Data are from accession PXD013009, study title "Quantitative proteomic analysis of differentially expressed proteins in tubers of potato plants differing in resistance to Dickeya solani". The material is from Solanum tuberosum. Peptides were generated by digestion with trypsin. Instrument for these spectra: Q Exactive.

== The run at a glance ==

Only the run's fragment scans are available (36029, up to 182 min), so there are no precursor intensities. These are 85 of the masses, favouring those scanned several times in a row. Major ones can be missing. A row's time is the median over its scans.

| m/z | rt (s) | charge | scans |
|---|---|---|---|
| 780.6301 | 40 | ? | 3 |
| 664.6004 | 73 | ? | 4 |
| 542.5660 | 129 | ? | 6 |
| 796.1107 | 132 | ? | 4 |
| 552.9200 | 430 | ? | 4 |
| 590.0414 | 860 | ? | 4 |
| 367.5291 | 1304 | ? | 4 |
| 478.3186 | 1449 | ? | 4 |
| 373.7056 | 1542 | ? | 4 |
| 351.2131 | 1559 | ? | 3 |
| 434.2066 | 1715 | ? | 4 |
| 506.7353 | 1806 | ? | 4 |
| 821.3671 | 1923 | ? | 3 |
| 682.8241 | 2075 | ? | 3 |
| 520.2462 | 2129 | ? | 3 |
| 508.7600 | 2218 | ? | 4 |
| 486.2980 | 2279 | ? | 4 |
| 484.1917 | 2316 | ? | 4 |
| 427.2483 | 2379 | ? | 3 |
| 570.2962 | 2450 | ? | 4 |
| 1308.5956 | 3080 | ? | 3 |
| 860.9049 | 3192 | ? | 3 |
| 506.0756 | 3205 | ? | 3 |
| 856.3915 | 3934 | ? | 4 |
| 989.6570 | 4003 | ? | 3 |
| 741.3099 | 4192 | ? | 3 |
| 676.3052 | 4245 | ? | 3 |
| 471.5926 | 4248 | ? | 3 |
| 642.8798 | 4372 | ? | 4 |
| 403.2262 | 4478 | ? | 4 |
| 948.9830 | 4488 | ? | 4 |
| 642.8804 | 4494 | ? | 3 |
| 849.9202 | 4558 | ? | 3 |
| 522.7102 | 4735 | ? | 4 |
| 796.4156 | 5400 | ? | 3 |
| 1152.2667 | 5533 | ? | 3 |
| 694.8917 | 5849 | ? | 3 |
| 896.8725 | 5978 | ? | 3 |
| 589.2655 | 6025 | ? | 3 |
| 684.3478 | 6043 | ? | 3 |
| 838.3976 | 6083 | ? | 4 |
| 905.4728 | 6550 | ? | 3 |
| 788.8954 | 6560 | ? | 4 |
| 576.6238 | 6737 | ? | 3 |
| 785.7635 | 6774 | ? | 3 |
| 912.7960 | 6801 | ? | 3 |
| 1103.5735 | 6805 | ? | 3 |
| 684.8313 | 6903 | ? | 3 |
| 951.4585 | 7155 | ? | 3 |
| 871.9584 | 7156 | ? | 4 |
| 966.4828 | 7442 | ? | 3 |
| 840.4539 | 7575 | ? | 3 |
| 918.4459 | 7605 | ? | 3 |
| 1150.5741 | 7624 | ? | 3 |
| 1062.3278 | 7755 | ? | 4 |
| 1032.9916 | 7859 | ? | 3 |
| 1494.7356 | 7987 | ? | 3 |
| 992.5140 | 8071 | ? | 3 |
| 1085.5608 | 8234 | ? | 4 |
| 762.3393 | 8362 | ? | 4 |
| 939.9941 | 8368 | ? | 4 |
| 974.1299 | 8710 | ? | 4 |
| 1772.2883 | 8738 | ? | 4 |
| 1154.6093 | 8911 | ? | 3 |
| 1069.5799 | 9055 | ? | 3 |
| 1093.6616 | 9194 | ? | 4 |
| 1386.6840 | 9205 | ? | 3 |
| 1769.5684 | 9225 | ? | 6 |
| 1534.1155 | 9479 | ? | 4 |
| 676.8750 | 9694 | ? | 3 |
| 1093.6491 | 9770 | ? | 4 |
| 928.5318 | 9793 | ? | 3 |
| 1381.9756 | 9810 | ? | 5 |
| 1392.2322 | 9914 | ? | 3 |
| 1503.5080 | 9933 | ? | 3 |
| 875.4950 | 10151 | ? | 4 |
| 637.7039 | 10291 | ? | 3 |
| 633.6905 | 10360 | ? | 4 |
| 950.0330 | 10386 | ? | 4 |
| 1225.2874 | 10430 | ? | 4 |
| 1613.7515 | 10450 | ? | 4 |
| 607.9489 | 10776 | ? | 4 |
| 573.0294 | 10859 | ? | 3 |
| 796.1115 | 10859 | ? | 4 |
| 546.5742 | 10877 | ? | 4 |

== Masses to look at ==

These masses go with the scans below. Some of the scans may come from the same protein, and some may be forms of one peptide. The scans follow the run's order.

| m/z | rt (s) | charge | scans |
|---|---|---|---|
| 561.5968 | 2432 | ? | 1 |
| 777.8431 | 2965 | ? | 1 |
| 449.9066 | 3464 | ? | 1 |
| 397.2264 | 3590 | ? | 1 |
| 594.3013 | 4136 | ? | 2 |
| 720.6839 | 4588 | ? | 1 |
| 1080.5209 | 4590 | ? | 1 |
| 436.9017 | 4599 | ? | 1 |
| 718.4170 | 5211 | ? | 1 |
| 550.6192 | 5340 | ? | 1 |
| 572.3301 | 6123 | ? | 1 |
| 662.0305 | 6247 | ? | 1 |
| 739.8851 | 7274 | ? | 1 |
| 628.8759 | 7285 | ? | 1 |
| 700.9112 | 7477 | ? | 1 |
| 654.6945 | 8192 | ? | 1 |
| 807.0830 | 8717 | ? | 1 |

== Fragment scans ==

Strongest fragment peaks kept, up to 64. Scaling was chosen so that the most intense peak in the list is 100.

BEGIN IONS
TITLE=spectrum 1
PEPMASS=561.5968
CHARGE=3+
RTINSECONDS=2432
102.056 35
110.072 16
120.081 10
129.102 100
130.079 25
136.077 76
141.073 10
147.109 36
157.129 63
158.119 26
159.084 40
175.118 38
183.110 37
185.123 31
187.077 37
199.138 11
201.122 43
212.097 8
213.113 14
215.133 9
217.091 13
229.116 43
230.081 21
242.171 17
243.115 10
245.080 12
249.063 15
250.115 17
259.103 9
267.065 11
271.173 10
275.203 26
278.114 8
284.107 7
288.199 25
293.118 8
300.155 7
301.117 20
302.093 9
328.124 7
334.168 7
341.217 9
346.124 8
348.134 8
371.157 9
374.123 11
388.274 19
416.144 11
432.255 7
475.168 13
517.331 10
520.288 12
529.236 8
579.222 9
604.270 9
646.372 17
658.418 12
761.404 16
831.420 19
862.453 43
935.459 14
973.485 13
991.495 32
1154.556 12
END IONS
Peptide candidates:
1) LDADNYETDEELKK (high, 99%)
Peak identities: [(275.203, "y(2)"), (517.331, "y(4)"), (646.372, "y(5)"), (761.404, "y(6)"), (862.453, "y(7)"), (991.495, "y(8)"), (1154.556, "y(9)"), (229.116, "b(2)"), (300.155, "b(3)"), (129.102, "y(1)-18"), (973.485, "y(8)-18"), (201.122, "a(2)"), (346.124, "ETD internal"), (416.144, "DADN internal"), (475.168, "ETDE internal"), (136.077, "imm Y")]

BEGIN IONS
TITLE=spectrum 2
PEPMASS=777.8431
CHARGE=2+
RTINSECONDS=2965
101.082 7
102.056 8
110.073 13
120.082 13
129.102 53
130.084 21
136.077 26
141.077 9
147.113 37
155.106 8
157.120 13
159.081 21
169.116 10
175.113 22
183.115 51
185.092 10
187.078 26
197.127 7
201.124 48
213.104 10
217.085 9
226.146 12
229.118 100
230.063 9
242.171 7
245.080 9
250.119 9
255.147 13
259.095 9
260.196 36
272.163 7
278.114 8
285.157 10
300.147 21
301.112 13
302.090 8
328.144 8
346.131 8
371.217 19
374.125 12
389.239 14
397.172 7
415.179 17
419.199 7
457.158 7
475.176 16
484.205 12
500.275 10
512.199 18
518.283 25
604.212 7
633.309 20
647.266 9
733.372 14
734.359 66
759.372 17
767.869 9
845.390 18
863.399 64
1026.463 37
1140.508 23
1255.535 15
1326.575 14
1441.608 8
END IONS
Against scan 1, the neutral mass is about 128.10 Da lighter. Recurring here: that scan's b(2). Shifted by that mass: scan 1's y(4) to 389.239 (y(3) here), y(5) to 518.283 (y(4) here), y(6) to 633.309 (y(5) here), y(7) to 734.359 (y(6) here), y(8) to 863.399 (y(7) here).
Peptide candidates:
1) LDADNYETDEELK (high, 99%)
Peak identities: [(147.113, "y(1)"), (260.196, "y(2)"), (389.239, "y(3)"), (518.283, "y(4)"), (633.309, "y(5)"), (734.359, "y(6)"), (863.399, "y(7)"), (1026.463, "y(8)"), (1140.508, "y(9)"), (1255.535, "y(10)"), (1326.575, "y(11)"), (1441.608, "y(12)"), (229.118, "b(2)"), (415.179, "b(4)"), (129.102, "y(1)-18"), (130.084, "y(1)-17"), (500.275, "y(4)-18"), (845.390, "y(7)-18"), (397.172, "b(4)-18"), (512.199, "b(5)-17"), (201.124, "a(2)"), (272.163, "a(3)"), (250.119, "NY-28 internal"), (259.095, "EE internal"), (278.114, "NY internal"), (102.056, "imm E"), (136.077, "imm Y")]

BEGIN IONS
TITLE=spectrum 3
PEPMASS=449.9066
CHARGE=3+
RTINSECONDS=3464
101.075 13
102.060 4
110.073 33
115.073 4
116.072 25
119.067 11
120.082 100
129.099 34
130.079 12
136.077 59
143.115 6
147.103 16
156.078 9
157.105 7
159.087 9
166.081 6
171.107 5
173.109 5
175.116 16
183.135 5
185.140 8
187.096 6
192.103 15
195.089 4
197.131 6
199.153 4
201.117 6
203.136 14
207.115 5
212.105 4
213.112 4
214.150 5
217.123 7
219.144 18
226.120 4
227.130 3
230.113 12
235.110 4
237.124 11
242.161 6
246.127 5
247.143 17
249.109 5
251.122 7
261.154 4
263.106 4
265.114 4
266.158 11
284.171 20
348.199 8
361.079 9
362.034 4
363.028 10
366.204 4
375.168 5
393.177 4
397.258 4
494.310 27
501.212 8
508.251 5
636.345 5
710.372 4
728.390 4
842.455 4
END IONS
Peptide candidates:
1) YTQLNSFPLHK (high, 99%)
Peak identities: [(284.171, "y(2)"), (397.258, "y(3)"), (494.310, "y(4)"), (842.455, "y(7)"), (265.114, "b(2)"), (393.177, "b(3)"), (375.168, "b(3)-18"), (237.124, "a(2)"), (110.073, "imm H"), (120.082, "imm F"), (136.077, "imm Y")]

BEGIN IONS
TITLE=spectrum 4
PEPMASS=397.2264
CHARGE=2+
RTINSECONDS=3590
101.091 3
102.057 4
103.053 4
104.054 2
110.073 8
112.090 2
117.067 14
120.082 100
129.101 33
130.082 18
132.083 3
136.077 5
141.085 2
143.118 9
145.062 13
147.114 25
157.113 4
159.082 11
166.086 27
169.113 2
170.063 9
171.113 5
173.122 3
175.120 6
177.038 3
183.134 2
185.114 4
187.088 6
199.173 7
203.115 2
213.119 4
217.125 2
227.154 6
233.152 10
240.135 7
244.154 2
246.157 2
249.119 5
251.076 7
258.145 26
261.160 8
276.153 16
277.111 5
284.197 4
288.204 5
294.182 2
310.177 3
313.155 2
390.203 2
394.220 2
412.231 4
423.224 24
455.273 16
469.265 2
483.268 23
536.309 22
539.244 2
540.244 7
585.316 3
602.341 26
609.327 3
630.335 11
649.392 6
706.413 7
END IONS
Peptide candidates:
1) SGLLFEK (high, 99%)
Peak identities: [(147.114, "y(1)"), (276.153, "y(2)"), (423.224, "y(3)"), (536.309, "y(4)"), (649.392, "y(5)"), (706.413, "y(6)"), (145.062, "b(2)"), (258.145, "b(3)"), (129.101, "y(1)-18"), (240.135, "b(3)-18"), (117.067, "a(2)"), (143.118, "GL-28 internal"), (171.113, "GL internal"), (261.160, "LF internal"), (284.197, "GLL internal"), (390.203, "LFE internal"), (102.057, "imm E"), (120.082, "imm F")]

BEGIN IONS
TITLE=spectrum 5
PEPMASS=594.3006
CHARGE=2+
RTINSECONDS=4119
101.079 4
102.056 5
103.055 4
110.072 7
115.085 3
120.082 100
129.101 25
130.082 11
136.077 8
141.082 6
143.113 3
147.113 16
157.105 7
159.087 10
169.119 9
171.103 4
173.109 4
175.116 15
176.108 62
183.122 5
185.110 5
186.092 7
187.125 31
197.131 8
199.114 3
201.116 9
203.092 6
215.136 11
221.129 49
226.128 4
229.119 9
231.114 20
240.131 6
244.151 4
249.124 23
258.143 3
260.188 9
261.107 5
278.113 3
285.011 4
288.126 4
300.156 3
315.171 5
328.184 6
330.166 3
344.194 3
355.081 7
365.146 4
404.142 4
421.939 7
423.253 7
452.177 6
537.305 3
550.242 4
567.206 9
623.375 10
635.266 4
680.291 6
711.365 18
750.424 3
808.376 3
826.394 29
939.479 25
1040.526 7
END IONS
Peptide candidates:
1) FTLDSSNYIK (high, 99%)
Peak identities: [(147.113, "y(1)"), (537.305, "y(4)"), (711.365, "y(6)"), (826.394, "y(7)"), (939.479, "y(8)"), (1040.526, "y(9)"), (249.124, "b(2)"), (129.101, "y(1)-18"), (808.376, "y(7)-18"), (231.114, "b(2)-18"), (344.194, "b(3)-18"), (221.129, "a(2)"), (229.119, "LD internal"), (278.113, "NY internal"), (330.166, "TLD internal"), (365.146, "SNY internal"), (404.142, "DSSN internal"), (452.177, "SSNY internal"), (120.082, "imm F"), (136.077, "imm Y")]

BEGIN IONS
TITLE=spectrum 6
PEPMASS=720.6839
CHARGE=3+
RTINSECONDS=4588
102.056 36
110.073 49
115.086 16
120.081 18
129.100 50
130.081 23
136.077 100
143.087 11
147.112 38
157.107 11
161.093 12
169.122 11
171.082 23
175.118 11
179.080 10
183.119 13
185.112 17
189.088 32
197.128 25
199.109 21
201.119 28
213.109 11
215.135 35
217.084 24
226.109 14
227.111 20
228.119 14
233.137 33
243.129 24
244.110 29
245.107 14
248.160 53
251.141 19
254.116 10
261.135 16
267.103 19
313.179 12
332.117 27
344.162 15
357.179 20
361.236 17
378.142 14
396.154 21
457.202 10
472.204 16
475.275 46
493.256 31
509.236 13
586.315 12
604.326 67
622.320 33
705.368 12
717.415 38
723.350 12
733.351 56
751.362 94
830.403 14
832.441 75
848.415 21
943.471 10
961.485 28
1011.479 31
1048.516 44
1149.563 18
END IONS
Peptide candidates:
1) ELLHEEPYTSEDIENITK (high, 99%)
Peak identities: [(147.112, "y(1)"), (248.160, "y(2)"), (604.326, "y(5)"), (717.415, "y(6)"), (832.441, "y(7)"), (961.485, "y(8)"), (1048.516, "y(9)"), (1149.563, "y(10)"), (622.320, "b(5)"), (751.362, "b(6)"), (848.415, "b(7)"), (1011.479, "b(8)"), (586.315, "y(5)-18"), (943.471, "y(8)-18"), (733.351, "b(6)-18"), (830.403, "b(7)-18"), (102.056, "a(1)"), (161.093, "TS-28 internal"), (189.088, "TS internal"), (217.084, "SE internal"), (357.179, "IEN internal"), (378.142, "HEE-18 internal"), (396.154, "HEE internal"), (472.204, "DIEN internal"), (509.236, "LHEE internal"), (110.073, "imm H"), (136.077, "imm Y")]

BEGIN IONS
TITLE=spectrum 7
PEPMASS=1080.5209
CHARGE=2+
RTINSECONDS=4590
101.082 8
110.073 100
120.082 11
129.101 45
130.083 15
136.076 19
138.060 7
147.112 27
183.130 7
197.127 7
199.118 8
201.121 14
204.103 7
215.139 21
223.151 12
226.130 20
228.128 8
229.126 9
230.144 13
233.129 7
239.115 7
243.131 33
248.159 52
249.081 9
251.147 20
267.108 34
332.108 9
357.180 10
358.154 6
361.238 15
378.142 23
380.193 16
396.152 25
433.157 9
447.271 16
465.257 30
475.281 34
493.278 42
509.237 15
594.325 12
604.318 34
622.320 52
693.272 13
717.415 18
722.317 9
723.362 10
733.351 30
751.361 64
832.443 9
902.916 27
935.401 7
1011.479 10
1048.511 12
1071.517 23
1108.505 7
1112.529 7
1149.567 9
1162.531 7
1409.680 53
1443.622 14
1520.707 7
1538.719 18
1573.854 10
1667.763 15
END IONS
The same neutral mass as scan 6, in a different charge state and at about the same time. Shared peaks include scan 6's b(8), y(1), y(2), y(5), y(6), y(7), y(9) and y(10).
Peptide candidates:
1) ELLHEEPYTSEDIENITK (high, 99%)
Peak identities: [(147.112, "y(1)"), (248.159, "y(2)"), (361.238, "y(3)"), (475.281, "y(4)"), (604.318, "y(5)"), (717.415, "y(6)"), (832.443, "y(7)"), (1048.511, "y(9)"), (1149.567, "y(10)"), (1409.680, "y(12)"), (1538.719, "y(13)"), (1667.763, "y(14)"), (902.916, "y(15)^2+"), (243.131, "b(2)"), (493.278, "b(4)"), (622.320, "b(5)"), (751.361, "b(6)"), (1011.479, "b(8)"), (1112.529, "b(9)"), (1443.622, "b(12)"), (722.317, "b(12)^2+"), (129.101, "y(1)-18"), (1520.707, "y(13)-18"), (733.351, "b(6)-18"), (215.139, "a(2)"), (594.325, "a(5)"), (723.362, "a(6)"), (1071.517, "prec-18^2+"), (239.115, "HE-28 internal"), (267.108, "HE internal"), (332.108, "SED internal"), (378.142, "HEE-18 internal"), (380.193, "LHE internal"), (396.152, "HEE internal"), (433.157, "TSED internal"), (509.237, "LHEE internal"), (693.272, "PYTSED internal"), (110.073, "imm H"), (136.076, "imm Y")]

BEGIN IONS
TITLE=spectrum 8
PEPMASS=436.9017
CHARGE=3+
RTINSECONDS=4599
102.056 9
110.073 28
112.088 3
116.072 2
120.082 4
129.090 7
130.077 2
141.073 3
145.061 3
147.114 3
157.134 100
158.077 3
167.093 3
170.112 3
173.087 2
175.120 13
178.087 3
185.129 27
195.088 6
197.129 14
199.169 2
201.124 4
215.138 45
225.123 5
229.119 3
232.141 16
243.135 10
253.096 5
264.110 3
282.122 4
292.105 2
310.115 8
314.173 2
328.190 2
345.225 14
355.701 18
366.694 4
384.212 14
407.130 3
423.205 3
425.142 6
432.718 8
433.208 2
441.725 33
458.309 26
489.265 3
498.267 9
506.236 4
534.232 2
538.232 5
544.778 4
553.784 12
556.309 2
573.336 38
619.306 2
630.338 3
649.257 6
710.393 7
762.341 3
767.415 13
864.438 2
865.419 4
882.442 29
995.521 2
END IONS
Peptide candidates: unidentified

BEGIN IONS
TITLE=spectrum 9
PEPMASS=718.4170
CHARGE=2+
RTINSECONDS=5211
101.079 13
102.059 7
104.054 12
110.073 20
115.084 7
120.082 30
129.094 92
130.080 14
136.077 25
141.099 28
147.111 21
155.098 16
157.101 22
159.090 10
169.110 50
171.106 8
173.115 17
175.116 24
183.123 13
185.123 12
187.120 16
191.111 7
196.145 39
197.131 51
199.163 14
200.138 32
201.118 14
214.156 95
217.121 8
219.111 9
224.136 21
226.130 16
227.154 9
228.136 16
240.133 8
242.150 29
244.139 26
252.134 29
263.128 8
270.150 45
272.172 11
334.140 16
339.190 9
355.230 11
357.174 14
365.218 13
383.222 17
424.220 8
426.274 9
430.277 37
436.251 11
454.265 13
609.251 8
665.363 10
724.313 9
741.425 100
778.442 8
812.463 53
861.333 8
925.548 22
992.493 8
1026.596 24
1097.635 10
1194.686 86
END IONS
Peptide candidates:
1) QIPATLAPVDALAR (high, 99%)
Peak identities: [(175.116, "y(1)"), (430.277, "y(4)"), (741.425, "y(7)"), (812.463, "y(8)"), (925.548, "y(9)"), (1026.596, "y(10)"), (1097.635, "y(11)"), (1194.686, "y(12)"), (242.150, "b(2)"), (224.136, "b(2)-18"), (214.156, "a(2)"), (454.265, "PATLA internal")]

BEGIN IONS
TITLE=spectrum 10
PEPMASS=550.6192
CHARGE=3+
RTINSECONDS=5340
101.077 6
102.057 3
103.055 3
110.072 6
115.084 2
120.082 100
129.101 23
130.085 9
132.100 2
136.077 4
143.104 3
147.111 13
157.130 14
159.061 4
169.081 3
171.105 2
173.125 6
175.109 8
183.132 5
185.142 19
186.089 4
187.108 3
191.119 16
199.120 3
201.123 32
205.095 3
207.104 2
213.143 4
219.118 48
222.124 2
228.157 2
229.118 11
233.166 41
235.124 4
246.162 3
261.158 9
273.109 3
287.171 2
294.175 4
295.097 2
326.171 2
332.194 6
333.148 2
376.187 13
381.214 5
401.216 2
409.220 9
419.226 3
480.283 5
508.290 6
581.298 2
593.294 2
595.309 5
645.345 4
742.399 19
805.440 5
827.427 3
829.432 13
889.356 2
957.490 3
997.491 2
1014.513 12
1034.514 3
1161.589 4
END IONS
Peptide candidates:
1) FIDLFGQSPHVYAR (high, 99%)
Peak identities: [(409.220, "y(3)"), (508.290, "y(4)"), (645.345, "y(5)"), (742.399, "y(6)"), (829.432, "y(7)"), (957.490, "y(8)"), (1014.513, "y(9)"), (1161.589, "y(10)"), (581.298, "y(10)^2+"), (261.158, "b(2)"), (376.187, "b(3)"), (997.491, "y(9)-17"), (233.166, "a(2)"), (186.089, "GQ internal"), (201.123, "ID-28 internal"), (205.095, "FG internal"), (229.118, "ID internal"), (110.072, "imm H"), (120.082, "imm F"), (136.077, "imm Y")]

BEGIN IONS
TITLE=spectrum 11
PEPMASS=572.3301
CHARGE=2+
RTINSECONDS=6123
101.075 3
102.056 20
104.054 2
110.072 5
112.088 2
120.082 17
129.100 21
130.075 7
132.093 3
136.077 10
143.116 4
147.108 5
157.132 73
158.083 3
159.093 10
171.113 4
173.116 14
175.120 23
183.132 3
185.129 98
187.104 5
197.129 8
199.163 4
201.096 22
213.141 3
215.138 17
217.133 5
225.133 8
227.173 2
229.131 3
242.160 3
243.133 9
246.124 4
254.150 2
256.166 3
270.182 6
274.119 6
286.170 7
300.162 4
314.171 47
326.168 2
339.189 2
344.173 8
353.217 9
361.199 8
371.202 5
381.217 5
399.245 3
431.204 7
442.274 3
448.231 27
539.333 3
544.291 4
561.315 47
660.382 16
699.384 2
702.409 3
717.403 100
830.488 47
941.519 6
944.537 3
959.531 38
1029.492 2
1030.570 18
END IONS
Peptide candidates:
1) LAELGVLSWR (high, 99%)
Peak identities: [(175.120, "y(1)"), (361.199, "y(2)"), (448.231, "y(3)"), (561.315, "y(4)"), (660.382, "y(5)"), (717.403, "y(6)"), (830.488, "y(7)"), (959.531, "y(8)"), (1030.570, "y(9)"), (185.129, "b(2)"), (314.171, "b(3)"), (344.173, "y(2)-17"), (431.204, "y(3)-17"), (544.291, "y(4)-17"), (941.519, "y(8)-18"), (157.132, "a(2)"), (171.113, "LG internal"), (215.138, "EL-28 internal"), (243.133, "EL internal"), (246.124, "SW-28 internal"), (270.182, "LGV internal"), (274.119, "SW internal"), (102.056, "imm E"), (112.088, "imm R-17"), (159.093, "imm W")]

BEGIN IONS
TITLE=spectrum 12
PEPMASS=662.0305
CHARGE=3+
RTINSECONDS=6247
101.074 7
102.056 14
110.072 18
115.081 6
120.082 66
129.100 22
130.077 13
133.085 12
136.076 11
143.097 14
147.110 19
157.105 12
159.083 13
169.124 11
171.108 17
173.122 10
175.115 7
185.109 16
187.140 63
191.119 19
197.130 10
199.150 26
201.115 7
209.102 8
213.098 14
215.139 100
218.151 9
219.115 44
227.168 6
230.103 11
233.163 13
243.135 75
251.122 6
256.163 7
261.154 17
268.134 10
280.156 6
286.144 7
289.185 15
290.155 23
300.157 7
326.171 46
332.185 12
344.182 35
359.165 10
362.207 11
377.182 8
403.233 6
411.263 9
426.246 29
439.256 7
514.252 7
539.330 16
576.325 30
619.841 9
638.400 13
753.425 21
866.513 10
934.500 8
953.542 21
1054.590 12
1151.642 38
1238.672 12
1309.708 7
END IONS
Peptide candidates:
1) LETIFAASPTSLDVLHAAK (high, 99%)
Peak identities: [(218.151, "y(2)"), (289.185, "y(3)"), (426.246, "y(4)"), (539.330, "y(5)"), (638.400, "y(6)"), (753.425, "y(7)"), (866.513, "y(8)"), (953.542, "y(9)"), (1054.590, "y(10)"), (1151.642, "y(11)"), (576.325, "y(11)^2+"), (1238.672, "y(12)"), (619.841, "y(12)^2+"), (1309.708, "y(13)"), (243.135, "b(2)"), (344.182, "b(3)"), (326.171, "b(3)-18"), (439.256, "b(4)-18"), (215.139, "a(2)"), (191.119, "FA-28 internal"), (209.102, "HA internal"), (219.115, "FA internal"), (362.207, "TIF internal"), (377.182, "FAAS internal"), (403.233, "IFAA internal"), (514.252, "PTSLD internal"), (102.056, "imm E"), (110.072, "imm H"), (120.082, "imm F")]

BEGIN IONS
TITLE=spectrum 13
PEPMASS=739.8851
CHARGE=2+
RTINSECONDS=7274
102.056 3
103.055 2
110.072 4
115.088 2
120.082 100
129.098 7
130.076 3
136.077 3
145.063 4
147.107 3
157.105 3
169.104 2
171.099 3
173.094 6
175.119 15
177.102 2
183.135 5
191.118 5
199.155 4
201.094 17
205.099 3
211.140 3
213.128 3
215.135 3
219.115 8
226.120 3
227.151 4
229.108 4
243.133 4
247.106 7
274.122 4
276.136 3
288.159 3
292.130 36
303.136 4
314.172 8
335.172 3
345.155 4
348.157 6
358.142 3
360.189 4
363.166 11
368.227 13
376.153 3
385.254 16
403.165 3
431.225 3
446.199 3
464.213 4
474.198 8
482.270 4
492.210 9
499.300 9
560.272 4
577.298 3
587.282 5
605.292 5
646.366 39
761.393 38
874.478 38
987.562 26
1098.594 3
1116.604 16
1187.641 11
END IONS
Peptide candidates:
1) SGFAELIDFNPIR (high, 99%)
Peak identities: [(175.119, "y(1)"), (385.254, "y(3)"), (499.300, "y(4)"), (646.366, "y(5)"), (761.393, "y(6)"), (874.478, "y(7)"), (987.562, "y(8)"), (1116.604, "y(9)"), (1187.641, "y(10)"), (145.063, "b(2)"), (292.130, "b(3)"), (363.166, "b(4)"), (492.210, "b(5)"), (605.292, "b(6)"), (368.227, "y(3)-17"), (482.270, "y(4)-17"), (1098.594, "y(9)-18"), (274.122, "b(3)-18"), (345.155, "b(4)-18"), (474.198, "b(5)-18"), (587.282, "b(6)-18"), (335.172, "a(4)"), (464.213, "a(5)"), (577.298, "a(6)"), (243.133, "EL internal"), (276.136, "GFA internal"), (314.172, "AEL internal"), (348.157, "FAE internal"), (102.056, "imm E"), (120.082, "imm F")]

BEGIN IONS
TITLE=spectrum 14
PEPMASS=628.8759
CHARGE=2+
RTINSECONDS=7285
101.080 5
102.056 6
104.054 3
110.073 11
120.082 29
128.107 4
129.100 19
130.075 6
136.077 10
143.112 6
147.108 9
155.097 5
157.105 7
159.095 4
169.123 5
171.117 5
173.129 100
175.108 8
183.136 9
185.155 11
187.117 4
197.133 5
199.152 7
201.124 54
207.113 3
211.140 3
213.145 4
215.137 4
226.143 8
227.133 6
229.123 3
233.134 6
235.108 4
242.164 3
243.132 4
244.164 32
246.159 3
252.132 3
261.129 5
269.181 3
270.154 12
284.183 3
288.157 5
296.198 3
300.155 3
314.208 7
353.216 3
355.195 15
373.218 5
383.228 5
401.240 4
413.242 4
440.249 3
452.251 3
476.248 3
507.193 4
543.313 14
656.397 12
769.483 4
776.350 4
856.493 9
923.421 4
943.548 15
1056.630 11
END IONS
Peptide candidates:
1) SILSSIIGLEPK (high, 99%)
Peak identities: [(244.164, "y(2)"), (543.313, "y(5)"), (656.397, "y(6)"), (769.483, "y(7)"), (943.548, "y(9)"), (1056.630, "y(10)"), (201.124, "b(2)"), (314.208, "b(3)"), (401.240, "b(4)"), (355.195, "y(3)-18"), (296.198, "b(3)-18"), (383.228, "b(4)-18"), (173.129, "a(2)"), (243.132, "LE internal"), (288.157, "LSS internal"), (300.155, "GLE internal"), (413.242, "IGLE internal"), (102.056, "imm E")]

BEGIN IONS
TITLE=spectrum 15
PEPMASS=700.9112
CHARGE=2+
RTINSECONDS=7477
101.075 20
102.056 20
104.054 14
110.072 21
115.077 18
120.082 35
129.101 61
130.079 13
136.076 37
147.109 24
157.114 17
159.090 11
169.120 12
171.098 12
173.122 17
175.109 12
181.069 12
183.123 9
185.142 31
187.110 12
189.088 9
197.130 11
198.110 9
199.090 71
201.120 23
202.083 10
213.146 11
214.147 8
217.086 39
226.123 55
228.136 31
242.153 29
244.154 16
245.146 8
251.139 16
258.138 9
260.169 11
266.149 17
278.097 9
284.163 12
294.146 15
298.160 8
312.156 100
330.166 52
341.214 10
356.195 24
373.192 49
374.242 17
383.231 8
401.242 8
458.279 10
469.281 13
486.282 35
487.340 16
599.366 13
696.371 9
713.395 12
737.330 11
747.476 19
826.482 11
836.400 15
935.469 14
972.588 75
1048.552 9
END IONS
Peptide candidates:
1) ESLVPQFILNLK (fairly high, 90%)
Peak identities: [(374.242, "y(3)"), (747.476, "y(6)"), (972.588, "y(8)"), (330.166, "b(3)"), (129.101, "y(1)-18"), (312.156, "b(3)-18"), (102.056, "a(1)"), (189.088, "a(2)"), (713.395, "PQFILN internal"), (120.082, "imm F")]

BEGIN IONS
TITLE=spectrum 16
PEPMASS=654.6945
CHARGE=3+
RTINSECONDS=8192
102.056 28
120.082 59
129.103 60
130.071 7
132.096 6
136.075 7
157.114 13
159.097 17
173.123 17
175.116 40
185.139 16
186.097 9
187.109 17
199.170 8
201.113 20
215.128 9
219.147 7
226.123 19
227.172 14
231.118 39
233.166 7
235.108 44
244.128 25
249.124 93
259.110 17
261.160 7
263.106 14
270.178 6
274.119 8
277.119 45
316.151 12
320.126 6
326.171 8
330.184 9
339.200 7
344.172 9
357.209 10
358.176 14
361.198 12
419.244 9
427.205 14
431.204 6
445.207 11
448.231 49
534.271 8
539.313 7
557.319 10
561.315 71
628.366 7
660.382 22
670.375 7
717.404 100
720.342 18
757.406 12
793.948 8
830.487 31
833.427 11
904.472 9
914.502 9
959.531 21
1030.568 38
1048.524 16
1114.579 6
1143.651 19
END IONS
Against scan 11, the neutral mass is about 818.42 Da heavier. The peaks in common include that scan's y(2), y(3), y(4), y(5), y(6), y(7), y(8) and y(9).
Peptide candidates:
1) EFVSLDKLAELGVLSWR (high, 99%)
Peak identities: [(175.116, "y(1)"), (361.198, "y(2)"), (448.231, "y(3)"), (561.315, "y(4)"), (660.382, "y(5)"), (717.404, "y(6)"), (830.487, "y(7)"), (959.531, "y(8)"), (1030.568, "y(9)"), (1143.651, "y(10)"), (793.948, "y(14)^2+"), (277.119, "b(2)"), (344.172, "y(2)-17"), (431.204, "y(3)-17"), (259.110, "b(2)-18"), (358.176, "b(3)-18"), (445.207, "b(4)-18"), (914.502, "b(8)-18"), (1114.579, "b(10)-18"), (102.056, "a(1)"), (249.124, "a(2)"), (187.109, "VS internal"), (244.128, "DK internal"), (270.178, "LGV internal"), (274.119, "SW internal"), (316.151, "SLD internal"), (120.082, "imm F")]

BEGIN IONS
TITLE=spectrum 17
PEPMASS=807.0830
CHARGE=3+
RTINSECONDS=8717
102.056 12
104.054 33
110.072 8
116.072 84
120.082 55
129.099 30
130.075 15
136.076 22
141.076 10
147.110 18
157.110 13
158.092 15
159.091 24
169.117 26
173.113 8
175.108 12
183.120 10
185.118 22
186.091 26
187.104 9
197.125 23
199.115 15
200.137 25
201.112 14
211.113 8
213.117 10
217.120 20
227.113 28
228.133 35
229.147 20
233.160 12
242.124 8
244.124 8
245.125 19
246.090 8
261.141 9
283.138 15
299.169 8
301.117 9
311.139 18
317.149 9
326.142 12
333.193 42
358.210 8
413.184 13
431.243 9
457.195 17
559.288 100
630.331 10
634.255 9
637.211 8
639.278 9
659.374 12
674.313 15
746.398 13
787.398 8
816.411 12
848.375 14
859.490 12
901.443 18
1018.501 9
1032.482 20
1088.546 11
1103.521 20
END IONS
Peptide candidates:
1) VPFLDKEFINIAMNIDPEWK (fairly high, 90%)
Peak identities: [(147.110, "y(1)"), (333.193, "y(2)"), (559.288, "y(4)"), (674.313, "y(5)"), (787.398, "y(6)"), (901.443, "y(7)"), (1032.482, "y(8)"), (1103.521, "y(9)"), (299.169, "NIA internal"), (358.210, "PFL internal"), (413.184, "PEW internal"), (102.056, "imm E"), (104.054, "imm M"), (120.082, "imm F"), (159.091, "imm W")]

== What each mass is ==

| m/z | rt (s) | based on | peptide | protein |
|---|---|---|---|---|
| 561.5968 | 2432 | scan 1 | LDADNYETDEELKK | Acireductone dioxygenase (A0ABQ7TWB9) |
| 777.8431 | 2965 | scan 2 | LDADNYETDEELK | Acireductone dioxygenase (A0ABQ7TWB9) |
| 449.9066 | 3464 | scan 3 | YTQLNSFPLHK | Pre-mRNA-processing factor 19 (A0ABQ7TZ99) |
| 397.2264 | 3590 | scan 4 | SGLLFEK | Pre-mRNA-processing factor 19 (A0ABQ7TZ99) |
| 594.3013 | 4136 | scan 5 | FTLDSSNYIK | Acireductone dioxygenase (A0ABQ7TWB9) |
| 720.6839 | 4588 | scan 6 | ELLHEEPYTSEDIENITK | Galactokinase (A0ABQ7WUJ9) |
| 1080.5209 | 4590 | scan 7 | ELLHEEPYTSEDIENITK | Galactokinase (A0ABQ7WUJ9) |
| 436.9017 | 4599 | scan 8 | unlabelled | - |
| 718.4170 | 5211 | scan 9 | QIPATLAPVDALAR | Pre-mRNA-processing factor 19 (A0ABQ7TZ99) |
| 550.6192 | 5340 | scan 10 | FIDLFGQSPHVYAR | Galactokinase (A0ABQ7WUJ9) |
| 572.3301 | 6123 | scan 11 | LAELGVLSWR | Acireductone dioxygenase (A0ABQ7TWB9) |
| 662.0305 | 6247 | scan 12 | LETIFAASPTSLDVLHAAK | Galactokinase (A0ABQ7WUJ9) |
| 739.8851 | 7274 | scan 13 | SGFAELIDFNPIR | Galactokinase (A0ABQ7WUJ9) |
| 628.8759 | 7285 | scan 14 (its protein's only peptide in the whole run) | SILSSIIGLEPK | BCL-2 binding anthanogene-1 (M1ARG9) (rests on one peptide) |
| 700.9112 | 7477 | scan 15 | ESLVPQFILNLK | Galactokinase (A0ABQ7WUJ9) |
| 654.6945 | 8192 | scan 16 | EFVSLDKLAELGVLSWR | Acireductone dioxygenase (A0ABQ7TWB9) |
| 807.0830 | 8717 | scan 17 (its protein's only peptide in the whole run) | VPFLDKEFINIAMNIDPEWK | Asparagine synthetase [glutamine-hydrolyzing] (A0ABQ7V796) (rests on one peptide) |

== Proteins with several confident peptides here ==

- Scans 1, 2, 5, 11 and 16: 5 peptides of Acireductone dioxygenase (KY290_037585, A0ABQ7TWB9). These scans cover residues 35-65 and 146-155 of its 200 residues.
- Scans 3, 4 and 9: 3 peptides of Pre-mRNA-processing factor 19 (KY290_038520, A0ABQ7TZ99). These scans cover residues 19-25 and 195-219 of its 521 residues.
- Scans 6, 7, 10, 12, 13 and 15: 5 peptides of Galactokinase (KY290_003848, A0ABQ7WUJ9). These scans cover residues 39-52, 223-235, 323-340, 343-361 and 453-464 of its 500 residues.